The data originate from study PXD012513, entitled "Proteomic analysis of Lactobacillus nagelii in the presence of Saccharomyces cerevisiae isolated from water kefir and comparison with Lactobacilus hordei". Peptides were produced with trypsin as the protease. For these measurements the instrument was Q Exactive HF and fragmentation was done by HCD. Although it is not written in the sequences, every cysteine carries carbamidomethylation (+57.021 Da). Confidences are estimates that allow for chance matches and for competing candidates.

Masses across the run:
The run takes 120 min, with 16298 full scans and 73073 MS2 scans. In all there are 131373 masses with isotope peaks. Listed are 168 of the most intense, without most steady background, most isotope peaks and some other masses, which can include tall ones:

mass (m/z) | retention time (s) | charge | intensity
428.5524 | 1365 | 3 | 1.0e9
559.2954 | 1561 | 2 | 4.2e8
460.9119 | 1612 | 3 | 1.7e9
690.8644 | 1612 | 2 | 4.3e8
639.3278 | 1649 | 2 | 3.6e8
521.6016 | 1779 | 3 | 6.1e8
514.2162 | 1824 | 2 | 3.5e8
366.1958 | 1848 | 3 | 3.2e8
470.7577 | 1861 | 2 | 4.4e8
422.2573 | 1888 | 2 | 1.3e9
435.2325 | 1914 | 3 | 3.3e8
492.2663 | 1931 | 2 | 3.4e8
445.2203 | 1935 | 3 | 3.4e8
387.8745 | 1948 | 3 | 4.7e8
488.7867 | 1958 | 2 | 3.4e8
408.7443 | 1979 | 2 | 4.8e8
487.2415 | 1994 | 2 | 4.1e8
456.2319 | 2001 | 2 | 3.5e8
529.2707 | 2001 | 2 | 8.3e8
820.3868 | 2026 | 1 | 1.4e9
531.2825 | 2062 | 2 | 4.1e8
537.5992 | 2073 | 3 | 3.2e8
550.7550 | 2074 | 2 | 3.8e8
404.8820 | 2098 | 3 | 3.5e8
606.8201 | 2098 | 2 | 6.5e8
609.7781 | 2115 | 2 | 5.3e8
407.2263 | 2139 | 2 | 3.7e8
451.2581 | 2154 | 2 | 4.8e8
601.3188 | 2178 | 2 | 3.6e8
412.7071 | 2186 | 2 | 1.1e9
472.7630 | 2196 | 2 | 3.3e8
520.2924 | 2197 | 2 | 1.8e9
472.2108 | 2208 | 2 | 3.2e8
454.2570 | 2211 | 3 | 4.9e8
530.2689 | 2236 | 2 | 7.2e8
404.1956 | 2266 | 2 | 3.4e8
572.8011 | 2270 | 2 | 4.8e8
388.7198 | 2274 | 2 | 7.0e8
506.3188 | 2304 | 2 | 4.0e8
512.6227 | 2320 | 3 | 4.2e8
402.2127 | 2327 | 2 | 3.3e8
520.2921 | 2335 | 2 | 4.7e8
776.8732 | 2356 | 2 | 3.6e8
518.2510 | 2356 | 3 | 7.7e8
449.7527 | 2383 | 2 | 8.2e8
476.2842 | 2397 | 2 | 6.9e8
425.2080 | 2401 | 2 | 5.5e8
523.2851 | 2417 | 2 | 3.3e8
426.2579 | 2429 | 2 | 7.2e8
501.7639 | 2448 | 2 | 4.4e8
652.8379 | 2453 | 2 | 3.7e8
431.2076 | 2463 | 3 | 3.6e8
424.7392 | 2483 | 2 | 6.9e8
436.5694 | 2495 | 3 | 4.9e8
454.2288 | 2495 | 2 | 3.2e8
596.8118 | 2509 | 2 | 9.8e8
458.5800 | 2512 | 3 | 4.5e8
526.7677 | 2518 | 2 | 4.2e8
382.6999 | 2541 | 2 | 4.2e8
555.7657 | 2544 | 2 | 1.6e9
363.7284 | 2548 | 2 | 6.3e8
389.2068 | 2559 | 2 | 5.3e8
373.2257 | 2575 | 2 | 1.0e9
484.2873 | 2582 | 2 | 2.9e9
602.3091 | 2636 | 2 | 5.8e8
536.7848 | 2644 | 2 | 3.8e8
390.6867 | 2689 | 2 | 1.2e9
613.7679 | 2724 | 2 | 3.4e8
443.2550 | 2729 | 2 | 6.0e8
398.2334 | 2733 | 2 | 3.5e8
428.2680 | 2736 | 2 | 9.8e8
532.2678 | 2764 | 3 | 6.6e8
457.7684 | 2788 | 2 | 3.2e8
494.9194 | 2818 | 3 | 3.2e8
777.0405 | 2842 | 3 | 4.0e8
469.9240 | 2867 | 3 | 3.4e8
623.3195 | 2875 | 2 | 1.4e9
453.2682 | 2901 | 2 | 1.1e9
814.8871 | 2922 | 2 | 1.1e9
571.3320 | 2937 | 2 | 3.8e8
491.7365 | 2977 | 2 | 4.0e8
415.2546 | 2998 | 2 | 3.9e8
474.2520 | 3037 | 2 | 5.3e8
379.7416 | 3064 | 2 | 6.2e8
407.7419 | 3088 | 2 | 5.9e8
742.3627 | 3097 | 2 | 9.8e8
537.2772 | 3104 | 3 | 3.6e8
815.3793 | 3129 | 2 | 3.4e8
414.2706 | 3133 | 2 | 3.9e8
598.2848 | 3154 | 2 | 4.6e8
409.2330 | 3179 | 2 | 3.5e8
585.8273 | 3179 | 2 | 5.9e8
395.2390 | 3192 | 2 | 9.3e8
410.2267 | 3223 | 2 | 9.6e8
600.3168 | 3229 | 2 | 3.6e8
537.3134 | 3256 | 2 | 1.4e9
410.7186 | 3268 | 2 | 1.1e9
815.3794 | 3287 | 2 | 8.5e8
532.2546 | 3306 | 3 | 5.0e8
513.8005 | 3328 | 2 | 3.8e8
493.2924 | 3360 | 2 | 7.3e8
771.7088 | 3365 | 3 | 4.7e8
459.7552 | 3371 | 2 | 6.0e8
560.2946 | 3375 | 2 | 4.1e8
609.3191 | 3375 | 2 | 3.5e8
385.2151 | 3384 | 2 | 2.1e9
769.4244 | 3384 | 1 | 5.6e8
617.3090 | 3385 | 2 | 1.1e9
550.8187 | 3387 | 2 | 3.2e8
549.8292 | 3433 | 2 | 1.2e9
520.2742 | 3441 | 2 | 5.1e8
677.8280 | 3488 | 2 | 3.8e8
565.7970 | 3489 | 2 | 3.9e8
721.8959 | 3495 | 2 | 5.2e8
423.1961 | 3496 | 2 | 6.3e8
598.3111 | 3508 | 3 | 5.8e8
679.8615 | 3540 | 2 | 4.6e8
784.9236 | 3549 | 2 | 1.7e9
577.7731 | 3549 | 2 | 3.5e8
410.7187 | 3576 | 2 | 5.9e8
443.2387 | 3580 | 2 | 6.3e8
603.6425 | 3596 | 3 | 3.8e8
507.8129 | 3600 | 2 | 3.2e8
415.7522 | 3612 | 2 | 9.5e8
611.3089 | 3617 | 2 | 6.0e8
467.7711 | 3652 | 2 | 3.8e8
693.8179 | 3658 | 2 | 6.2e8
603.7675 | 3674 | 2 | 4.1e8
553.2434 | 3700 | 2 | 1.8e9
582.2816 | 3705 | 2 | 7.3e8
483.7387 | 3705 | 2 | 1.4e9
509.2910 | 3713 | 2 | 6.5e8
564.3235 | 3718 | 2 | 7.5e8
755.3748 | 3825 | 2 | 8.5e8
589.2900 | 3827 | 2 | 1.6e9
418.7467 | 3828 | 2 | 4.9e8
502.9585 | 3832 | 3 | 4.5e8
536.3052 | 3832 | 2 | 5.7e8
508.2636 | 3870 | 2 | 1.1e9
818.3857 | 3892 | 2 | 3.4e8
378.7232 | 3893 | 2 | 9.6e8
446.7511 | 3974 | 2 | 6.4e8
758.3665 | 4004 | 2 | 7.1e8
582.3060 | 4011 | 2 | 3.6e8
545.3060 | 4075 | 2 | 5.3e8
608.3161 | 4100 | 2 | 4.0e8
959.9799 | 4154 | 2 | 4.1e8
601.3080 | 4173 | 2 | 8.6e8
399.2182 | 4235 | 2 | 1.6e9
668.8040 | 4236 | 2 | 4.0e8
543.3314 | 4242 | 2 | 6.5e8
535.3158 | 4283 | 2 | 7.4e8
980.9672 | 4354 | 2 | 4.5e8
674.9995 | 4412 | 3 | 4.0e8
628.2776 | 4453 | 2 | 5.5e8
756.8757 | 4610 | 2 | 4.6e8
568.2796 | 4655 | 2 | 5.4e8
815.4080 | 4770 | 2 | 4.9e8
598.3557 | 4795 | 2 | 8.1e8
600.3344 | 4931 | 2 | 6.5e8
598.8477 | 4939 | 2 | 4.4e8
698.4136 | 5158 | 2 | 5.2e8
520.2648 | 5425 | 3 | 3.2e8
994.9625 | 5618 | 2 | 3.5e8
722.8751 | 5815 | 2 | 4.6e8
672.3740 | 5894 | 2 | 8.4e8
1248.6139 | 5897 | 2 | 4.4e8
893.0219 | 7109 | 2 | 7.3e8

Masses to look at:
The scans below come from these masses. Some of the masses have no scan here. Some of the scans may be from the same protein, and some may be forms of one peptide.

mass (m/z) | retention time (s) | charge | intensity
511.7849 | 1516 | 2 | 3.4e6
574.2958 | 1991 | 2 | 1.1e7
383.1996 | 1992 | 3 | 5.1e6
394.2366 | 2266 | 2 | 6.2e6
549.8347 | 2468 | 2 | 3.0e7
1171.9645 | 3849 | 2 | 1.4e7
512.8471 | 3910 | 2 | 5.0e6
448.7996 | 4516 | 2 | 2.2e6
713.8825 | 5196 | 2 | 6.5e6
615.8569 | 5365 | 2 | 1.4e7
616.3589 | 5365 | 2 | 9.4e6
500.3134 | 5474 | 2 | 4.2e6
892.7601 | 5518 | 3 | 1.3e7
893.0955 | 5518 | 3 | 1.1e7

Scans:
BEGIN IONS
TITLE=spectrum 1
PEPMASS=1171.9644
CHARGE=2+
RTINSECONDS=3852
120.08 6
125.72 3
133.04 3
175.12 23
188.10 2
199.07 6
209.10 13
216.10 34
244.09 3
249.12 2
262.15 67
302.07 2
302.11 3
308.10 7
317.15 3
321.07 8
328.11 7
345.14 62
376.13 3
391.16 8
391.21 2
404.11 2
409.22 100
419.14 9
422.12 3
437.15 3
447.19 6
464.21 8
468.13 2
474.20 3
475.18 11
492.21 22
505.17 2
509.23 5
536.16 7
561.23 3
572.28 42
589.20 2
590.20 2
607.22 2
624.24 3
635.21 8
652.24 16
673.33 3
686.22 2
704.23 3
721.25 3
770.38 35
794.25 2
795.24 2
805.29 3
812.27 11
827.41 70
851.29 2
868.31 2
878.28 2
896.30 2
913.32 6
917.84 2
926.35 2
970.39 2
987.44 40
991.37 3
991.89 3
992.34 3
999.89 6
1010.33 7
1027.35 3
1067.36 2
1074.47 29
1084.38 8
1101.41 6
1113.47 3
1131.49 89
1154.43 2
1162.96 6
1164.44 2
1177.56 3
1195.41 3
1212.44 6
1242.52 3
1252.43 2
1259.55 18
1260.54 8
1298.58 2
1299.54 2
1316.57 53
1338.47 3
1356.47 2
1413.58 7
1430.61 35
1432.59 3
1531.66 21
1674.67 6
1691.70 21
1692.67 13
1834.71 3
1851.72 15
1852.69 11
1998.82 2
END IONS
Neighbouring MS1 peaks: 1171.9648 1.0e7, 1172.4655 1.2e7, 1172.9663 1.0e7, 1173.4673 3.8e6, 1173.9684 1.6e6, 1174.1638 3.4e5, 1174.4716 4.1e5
Annotated peaks: no assignments
Best match: no peptide assigned

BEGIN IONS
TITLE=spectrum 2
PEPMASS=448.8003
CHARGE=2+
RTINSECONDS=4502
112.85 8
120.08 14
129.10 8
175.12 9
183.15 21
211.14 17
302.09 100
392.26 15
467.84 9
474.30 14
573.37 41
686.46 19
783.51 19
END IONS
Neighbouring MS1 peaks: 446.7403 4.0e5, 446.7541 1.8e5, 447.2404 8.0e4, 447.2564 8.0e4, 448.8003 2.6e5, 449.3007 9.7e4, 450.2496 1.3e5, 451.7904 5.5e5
Annotated peaks: y1 (175.12); a2 (183.15); b2 (211.14); y7++ (392.26); y4 (474.30); y5 (573.37); y6 (686.46); y7 (783.51)
Best match: IPIVLVSR
Probability correct: 99%
Protein: asparaginase (BSQ49_02925, A0A3S6QMQ1, Liquorilactobacillus hordei)

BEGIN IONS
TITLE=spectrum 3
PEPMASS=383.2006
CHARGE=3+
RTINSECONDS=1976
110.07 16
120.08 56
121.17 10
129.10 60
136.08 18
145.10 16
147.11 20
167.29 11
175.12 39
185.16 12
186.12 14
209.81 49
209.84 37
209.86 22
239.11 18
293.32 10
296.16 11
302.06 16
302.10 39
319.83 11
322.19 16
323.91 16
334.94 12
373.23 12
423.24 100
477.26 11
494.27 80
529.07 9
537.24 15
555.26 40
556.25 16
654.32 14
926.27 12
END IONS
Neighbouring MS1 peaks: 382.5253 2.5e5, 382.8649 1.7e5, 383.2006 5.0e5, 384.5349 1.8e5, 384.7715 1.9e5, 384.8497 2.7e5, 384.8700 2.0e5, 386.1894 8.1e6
Annotated peaks: Imm-H (110.07); Imm-F (120.08); y1 (175.12); b2 (239.11); y2 (322.19); y3 (423.24); y4 (494.27); b5-H2O (537.24); b5 (555.26); b6 (654.32)
Best match: THTTNVATFR
Probability correct: 99%
Protein: asparaginase (BSQ49_02925, A0A3S6QMQ1, Liquorilactobacillus hordei)

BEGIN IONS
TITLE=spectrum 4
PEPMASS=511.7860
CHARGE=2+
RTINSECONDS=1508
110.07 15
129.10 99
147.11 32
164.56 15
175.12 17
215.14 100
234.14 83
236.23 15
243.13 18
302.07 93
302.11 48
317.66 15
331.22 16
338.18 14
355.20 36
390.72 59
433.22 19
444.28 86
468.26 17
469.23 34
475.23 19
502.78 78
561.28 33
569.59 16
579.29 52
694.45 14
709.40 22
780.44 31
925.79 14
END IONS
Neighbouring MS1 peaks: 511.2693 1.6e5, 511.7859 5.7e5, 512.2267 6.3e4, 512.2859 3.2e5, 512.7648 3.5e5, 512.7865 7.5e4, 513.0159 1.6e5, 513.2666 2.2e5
Annotated peaks: Imm-H (110.07); y1-H2O (129.10); y1 (147.11); a2 (215.14); y2 (234.14); b2 (243.13); y6++ (355.20); y7++ (390.72); b4-H2O (433.22); y4 (444.28); prec-H2O++ (502.78); b5-H2O (561.28); b5 (579.29); y6 (709.40); y7 (780.44)
Best match: EIAHQPISK
Probability correct: 99%
Protein: MFS transporter (BSQ49_11070, A0A3Q8CAE0, Liquorilactobacillus hordei)

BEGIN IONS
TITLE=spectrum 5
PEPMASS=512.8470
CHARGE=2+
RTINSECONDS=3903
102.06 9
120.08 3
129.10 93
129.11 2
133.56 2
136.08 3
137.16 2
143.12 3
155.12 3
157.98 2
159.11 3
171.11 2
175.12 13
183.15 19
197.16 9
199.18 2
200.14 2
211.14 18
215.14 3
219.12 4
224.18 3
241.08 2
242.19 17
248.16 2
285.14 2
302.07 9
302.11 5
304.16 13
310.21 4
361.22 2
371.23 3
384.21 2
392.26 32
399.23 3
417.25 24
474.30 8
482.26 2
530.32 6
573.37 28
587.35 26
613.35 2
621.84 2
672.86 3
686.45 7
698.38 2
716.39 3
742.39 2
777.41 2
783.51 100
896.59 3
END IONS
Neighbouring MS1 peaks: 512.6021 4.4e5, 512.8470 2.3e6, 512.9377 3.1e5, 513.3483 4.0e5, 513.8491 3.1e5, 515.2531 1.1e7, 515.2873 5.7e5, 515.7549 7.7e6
Against scan 2, this peptide measures about 128.09 Da heavier. Shared peaks include that scan's y1, y4, y5, y6, y7 and y7++.
Annotated peaks: Imm-R (129.11); y1 (175.12); internal-IP-CO (183.15); internal-IP (211.14); b2-H2O (224.18); b2 (242.19); internal-PIV (310.21); y3 (361.22); y7++ (392.26); y4 (474.30); y5 (573.37); y6 (686.45); y7 (783.51); y8 (896.59)
Best match: KIPIVLVSR
Probability correct: 99%
Protein: asparaginase (BSQ49_02925, A0A3S6QMQ1, Liquorilactobacillus hordei)

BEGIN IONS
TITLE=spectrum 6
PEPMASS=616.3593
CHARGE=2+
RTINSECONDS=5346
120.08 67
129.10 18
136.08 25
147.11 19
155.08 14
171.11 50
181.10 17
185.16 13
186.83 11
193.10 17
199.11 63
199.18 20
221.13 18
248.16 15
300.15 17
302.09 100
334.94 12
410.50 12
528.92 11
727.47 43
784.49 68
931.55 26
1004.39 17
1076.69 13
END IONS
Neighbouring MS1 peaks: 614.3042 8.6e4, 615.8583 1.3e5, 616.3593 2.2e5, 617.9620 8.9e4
Annotated peaks: Imm-F (120.08); y1-H2O (129.10); y1 (147.11); internal-GP (155.08); a2 (171.11); b2-H2O (181.10); b2 (199.11); y2 (248.16); b3 (300.15); y7 (727.47); y8 (784.49); y9 (931.55)
Best match: TPTFGPIGLVTK isolated at M+1
Probability correct: 99%
Protein: asparaginase (BSQ49_02925, A0A3S6QMQ1, Liquorilactobacillus hordei)

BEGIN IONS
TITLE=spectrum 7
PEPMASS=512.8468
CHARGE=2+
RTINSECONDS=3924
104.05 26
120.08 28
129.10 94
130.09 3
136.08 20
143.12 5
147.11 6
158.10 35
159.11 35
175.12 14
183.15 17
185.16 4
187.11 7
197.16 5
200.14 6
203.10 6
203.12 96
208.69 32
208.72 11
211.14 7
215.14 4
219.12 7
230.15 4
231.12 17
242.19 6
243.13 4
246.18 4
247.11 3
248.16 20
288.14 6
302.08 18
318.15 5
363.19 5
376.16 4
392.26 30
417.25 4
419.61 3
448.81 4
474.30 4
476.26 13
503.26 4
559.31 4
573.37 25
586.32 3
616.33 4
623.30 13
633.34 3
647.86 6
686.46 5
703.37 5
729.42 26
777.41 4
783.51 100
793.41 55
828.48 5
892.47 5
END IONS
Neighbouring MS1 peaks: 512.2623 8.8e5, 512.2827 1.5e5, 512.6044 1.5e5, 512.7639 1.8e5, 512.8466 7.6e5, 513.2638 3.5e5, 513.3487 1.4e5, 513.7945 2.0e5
The same precursor as scan 5 and at about the same time. Recurring here: scan 5's b2, y1, y4, y5, y6, y7 and y7++.
Annotated peaks: y1 (175.12); b2 (242.19); y7++ (392.26); y4 (474.30); y5 (573.37); y6 (686.46); y7 (783.51)
Best match: KIPIVLVSR
Probability correct: 98%
Protein: asparaginase (BSQ49_02925, A0A3S6QMQ1, Liquorilactobacillus hordei)
Another precursor seems to contribute: MVGIM[Oxidation]LDTK, 2+, precursor 512.26. Ions: y1 (147.11); b2 (231.12); y2 (248.16); b3 (288.14); y3 (363.19); y5 (623.30); y7 (793.41); y8 (892.47)

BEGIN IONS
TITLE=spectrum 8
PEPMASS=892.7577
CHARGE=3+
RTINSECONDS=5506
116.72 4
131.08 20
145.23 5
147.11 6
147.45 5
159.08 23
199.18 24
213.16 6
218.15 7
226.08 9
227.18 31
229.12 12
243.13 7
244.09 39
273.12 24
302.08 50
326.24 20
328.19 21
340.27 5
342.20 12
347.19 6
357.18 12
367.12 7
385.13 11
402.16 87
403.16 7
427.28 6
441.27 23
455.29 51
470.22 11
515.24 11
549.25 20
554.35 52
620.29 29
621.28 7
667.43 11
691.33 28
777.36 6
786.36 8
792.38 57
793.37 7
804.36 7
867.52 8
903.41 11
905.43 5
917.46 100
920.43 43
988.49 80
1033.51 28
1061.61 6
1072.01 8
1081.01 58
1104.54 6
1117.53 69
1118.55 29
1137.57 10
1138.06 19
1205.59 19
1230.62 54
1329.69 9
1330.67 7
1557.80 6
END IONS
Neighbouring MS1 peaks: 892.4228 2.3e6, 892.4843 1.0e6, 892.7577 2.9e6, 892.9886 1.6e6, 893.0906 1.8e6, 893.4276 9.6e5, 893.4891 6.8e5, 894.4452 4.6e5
Annotated peaks: a2 (131.08); y1 (147.11); b2 (159.08); y2 (218.15); b3 (273.12); y3 (347.19); internal-NEI (357.18); b4-NH3 (385.13); b4 (402.16); b5 (515.24); y5 (549.25); y6 (620.29); y7 (691.33); b15-H2O++ (777.36); b15++ (786.36); y8 (792.38); y9-NH3 (903.41); y9 (920.43); y10 (1033.51); y21-H2O++ (1072.01); y21++ (1081.01); y11 (1104.54); y22++ (1137.57); y22++ 13C (1138.06); y12 (1205.59)
Best match: SANEIGSDGLHNFQTAIQTAASDEAK isolated at M+1
Probability correct: 99%
Protein: asparaginase (BSQ49_02925, A0A3S6QMQ1, Liquorilactobacillus hordei)

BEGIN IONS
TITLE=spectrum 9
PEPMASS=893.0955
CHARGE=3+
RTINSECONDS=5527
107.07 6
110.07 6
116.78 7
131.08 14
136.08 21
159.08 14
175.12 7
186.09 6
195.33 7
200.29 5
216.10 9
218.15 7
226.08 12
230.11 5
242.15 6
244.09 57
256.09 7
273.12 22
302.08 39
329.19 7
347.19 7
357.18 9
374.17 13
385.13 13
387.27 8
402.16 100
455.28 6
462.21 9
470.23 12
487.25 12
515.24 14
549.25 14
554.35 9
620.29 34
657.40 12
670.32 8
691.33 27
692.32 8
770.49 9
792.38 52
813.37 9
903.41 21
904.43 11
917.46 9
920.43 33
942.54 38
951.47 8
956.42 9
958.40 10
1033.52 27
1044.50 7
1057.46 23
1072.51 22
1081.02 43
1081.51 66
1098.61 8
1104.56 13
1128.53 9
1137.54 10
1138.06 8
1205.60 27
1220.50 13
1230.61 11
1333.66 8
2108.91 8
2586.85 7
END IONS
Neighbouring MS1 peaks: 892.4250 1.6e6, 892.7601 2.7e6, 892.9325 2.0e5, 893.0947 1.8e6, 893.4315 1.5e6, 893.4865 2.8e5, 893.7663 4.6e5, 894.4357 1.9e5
Annotated peaks: Imm-H (110.07); a2 (131.08); b2 (159.08); internal-AN (186.09); internal-NE-CO (216.10); y2 (218.15); internal-NE-H2O (226.08); internal-QT (230.11); internal-IQ (242.15); internal-NE (244.09); b3-NH3 (256.09); b3 (273.12); y3-H2O (329.19); y3 (347.19); internal-NEI (357.18); a4 (374.17); b4-NH3 (385.13); b4 (402.16); y4 (462.21); b5 (515.24); y5 (549.25); y6 (620.29); y7 (691.33); y8 (792.38); b16-NH3++ (813.37); y9-NH3 (903.41); y9 (920.43); y18++ (951.47); y10 (1033.52); y21-NH3++ (1072.51); y21++ (1081.02); b11 (1081.51); y11 (1104.56); y22++ (1137.54); y12 (1205.60); y13 (1333.66)
Best match: SANEIGSDGLHNFQTAIQTAASDEAK isolated at M+2
Probability correct: 99%
Protein: asparaginase (BSQ49_02925, A0A3S6QMQ1, Liquorilactobacillus hordei)

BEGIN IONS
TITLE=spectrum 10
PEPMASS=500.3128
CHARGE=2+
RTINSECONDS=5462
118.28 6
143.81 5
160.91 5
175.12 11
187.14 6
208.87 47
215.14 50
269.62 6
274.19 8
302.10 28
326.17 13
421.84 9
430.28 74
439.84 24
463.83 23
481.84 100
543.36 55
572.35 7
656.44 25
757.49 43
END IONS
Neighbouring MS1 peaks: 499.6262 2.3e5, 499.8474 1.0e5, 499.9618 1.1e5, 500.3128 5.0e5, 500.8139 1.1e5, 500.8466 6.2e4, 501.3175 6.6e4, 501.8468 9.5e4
Annotated peaks: y1 (175.12); a2 (215.14); y2 (274.19); b3-H2O (326.17); y4 (430.28); y5 (543.36); y6 (656.44); y7 (757.49)
Best match: EITLLGVVR
Probability correct: 99%
Protein: MFS transporter (BSQ49_11070, A0A3Q8CAE0, Liquorilactobacillus hordei)

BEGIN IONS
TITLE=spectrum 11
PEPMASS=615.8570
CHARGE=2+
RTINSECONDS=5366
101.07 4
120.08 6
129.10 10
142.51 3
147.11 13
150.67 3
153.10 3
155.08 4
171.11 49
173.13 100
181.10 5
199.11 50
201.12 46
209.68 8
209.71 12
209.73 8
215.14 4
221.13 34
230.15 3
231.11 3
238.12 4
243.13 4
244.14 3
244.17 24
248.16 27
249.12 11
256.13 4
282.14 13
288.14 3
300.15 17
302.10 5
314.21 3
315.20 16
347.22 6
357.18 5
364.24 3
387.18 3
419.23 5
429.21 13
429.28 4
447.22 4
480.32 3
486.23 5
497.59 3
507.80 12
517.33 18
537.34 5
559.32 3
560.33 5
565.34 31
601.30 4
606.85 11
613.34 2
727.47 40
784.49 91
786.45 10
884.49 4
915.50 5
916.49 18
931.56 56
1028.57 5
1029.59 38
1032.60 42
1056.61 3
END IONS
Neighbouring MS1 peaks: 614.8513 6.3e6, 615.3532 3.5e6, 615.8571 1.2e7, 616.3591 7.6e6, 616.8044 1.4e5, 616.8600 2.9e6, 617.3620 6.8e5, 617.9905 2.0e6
Annotated peaks: Imm-F (120.08); y1-H2O (129.10); y1 (147.11); internal-GP (155.08); a2 (171.11); b2-H2O (181.10); b2 (199.11); internal-TF-CO (221.13); y2-H2O (230.15); internal-TF-H2O (231.11); y2 (248.16); internal-TF (249.12); b3-H2O (282.14); b3 (300.15); y3 (347.22); y7++ (364.24); a4 (419.23); b4-H2O (429.21); b4 (447.22); internal-PIGLV (480.32); b5-H2O (486.23); y10-H2O++ (507.80); y5 (517.33); y11++ (565.34); b6 (601.30); prec-H2O++ (606.85); internal-PTFGPI (613.34); y7 (727.47); y8 (784.49); b9 (884.49); y9 (931.56); y10 (1032.60)
Best match: TPTFGPIGLVTK
Probability correct: 99%
Protein: asparaginase (BSQ49_02925, A0A3S6QMQ1, Liquorilactobacillus hordei)
Another precursor seems to contribute: TVLENIMLAPK, 2+, precursor 614.85. Ions: b2 (201.12); y2 (244.17); b3 (314.21); y3 (315.20); y5 (559.32); y7 (786.45); y8 (915.50)

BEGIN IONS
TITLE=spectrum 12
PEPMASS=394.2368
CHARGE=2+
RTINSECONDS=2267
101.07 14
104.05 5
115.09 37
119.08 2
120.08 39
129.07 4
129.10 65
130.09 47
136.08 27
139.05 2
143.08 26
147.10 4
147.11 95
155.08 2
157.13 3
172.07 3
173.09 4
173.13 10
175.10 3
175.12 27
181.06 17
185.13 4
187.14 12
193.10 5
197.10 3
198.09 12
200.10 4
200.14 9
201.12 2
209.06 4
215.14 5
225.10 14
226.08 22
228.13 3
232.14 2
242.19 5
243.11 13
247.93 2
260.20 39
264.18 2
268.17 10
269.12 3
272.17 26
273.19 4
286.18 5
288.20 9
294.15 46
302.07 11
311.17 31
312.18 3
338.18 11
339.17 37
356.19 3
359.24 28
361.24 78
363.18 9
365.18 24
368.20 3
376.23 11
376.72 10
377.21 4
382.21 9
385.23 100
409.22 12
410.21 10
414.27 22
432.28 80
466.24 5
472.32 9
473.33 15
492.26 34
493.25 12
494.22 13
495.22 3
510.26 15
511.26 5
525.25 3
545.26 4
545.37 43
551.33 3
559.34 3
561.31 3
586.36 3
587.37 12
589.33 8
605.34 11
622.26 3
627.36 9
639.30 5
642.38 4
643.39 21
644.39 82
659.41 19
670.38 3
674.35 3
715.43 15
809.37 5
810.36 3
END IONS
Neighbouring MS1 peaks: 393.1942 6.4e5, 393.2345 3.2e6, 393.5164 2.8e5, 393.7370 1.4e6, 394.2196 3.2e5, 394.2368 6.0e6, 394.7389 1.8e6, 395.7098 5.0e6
Annotated peaks: a1 (101.07); y1-H2O (129.10); y1-NH3 (130.09); y1 (147.11); internal-AT-H2O (155.08); internal-LA-CO (157.13); internal-AT (173.09); internal-LA (185.13); internal-TL-CO (187.14); internal-NL-CO (200.14); internal-TL (215.14); b2-H2O (225.10); b2-NH3 (226.08); internal-NL (228.13); y2-H2O (242.19); b2 (243.11); y2 (260.20); y5-H2O++ (264.18); internal-LAT-H2O (268.17); y5++ (273.19); internal-LAT (286.18); b3-H2O (338.18); b3-NH3 (339.17); b3 (356.19); y3 (361.24); prec-H2O++ (385.23); b4-H2O (409.22); y4-H2O (414.27); y4 (432.28); b5-H2O (510.26); y5 (545.37); y6-NH3 (642.38); y6 (659.41)
Best match: QNLATLK
Probability correct: 99%
Protein: MFS transporter (BSQ49_11070, A0A3Q8CAE0, Liquorilactobacillus hordei)

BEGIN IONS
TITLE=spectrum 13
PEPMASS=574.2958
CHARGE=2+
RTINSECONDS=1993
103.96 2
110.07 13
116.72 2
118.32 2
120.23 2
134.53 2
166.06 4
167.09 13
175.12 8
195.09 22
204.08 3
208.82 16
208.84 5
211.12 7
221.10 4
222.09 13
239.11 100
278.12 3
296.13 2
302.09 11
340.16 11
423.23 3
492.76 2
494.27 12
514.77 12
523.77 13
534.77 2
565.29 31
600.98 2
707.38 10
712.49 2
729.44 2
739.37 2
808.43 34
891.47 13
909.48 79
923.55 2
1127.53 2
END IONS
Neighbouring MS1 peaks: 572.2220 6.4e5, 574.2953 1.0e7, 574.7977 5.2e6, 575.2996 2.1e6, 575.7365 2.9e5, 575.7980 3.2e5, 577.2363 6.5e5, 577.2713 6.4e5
The same neutral mass as scan 3, at another charge and at about the same time. Recurring here: that scan's b2, y1, y3 and y4.
Annotated peaks: Imm-H (110.07); y1 (175.12); a2 (211.12); b2-H2O (221.10); b2 (239.11); b3 (340.16); y3 (423.23); y4 (494.27); y9-H2O++ (514.77); y9++ (523.77); prec-H2O++ (565.29); y6 (707.38); y7 (808.43); y8-H2O (891.47); y8 (909.48)
Best match: THTTNVATFR
Probability correct: 99%
Protein: asparaginase (BSQ49_02925, A0A3S6QMQ1, Liquorilactobacillus hordei)

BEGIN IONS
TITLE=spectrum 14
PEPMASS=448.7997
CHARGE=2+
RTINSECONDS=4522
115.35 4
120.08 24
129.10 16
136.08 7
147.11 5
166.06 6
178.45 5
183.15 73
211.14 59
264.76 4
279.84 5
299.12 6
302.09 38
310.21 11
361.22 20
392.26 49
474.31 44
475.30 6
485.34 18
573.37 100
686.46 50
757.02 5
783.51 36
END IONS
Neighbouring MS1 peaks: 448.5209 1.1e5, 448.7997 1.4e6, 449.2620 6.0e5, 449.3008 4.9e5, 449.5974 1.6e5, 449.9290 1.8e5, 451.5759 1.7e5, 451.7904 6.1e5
The same precursor as scan 2 and at about the same time. Recurring here: that scan's b2, y4, y5, y6, y7 and y7++.
Annotated peaks: a2 (183.15); b2 (211.14); internal-PIV (310.21); y3 (361.22); y7++ (392.26); y4 (474.31); y5 (573.37); y6 (686.46); y7 (783.51)
Best match: IPIVLVSR
Probability correct: 99%
Protein: asparaginase (BSQ49_02925, A0A3S6QMQ1, Liquorilactobacillus hordei)

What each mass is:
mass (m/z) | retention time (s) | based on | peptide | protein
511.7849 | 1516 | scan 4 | EIAHQPISK | MFS transporter (A0A3Q8CAE0)
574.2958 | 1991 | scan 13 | THTTNVATFR | asparaginase (A0A3S6QMQ1)
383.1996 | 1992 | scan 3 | THTTNVATFR | asparaginase (A0A3S6QMQ1)
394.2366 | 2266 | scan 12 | QNLATLK | MFS transporter (A0A3Q8CAE0)
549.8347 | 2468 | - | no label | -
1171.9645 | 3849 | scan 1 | no label | -
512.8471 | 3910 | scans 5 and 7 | KIPIVLVSR | asparaginase (A0A3S6QMQ1)
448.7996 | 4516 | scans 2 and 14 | IPIVLVSR | asparaginase (A0A3S6QMQ1)
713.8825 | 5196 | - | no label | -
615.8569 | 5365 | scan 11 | TPTFGPIGLVTK | asparaginase (A0A3S6QMQ1)
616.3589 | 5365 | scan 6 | TPTFGPIGLVTK isolated at M+1 | asparaginase (A0A3S6QMQ1)
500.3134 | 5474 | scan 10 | EITLLGVVR | MFS transporter (A0A3Q8CAE0)
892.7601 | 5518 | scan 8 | SANEIGSDGLHNFQTAIQTAASDEAK isolated at M+1 | asparaginase (A0A3S6QMQ1)
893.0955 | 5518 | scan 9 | SANEIGSDGLHNFQTAIQTAASDEAK isolated at M+2 | asparaginase (A0A3S6QMQ1)

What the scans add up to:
- Scans 2, 3, 5, 6, 7, 8, 9, 11, 13 and 14: 5 peptides of asparaginase (BSQ49_02925, A0A3S6QMQ1, Liquorilactobacillus hordei). These scans cover residues 114-139, 160-181 and 255-263 of its 324 residues.
- Scans 4, 10 and 12: 3 peptides of MFS transporter (BSQ49_11070, A0A3Q8CAE0, Liquorilactobacillus hordei). These scans cover residues 145-153, 214-222 and 398-404 of its 441 residues.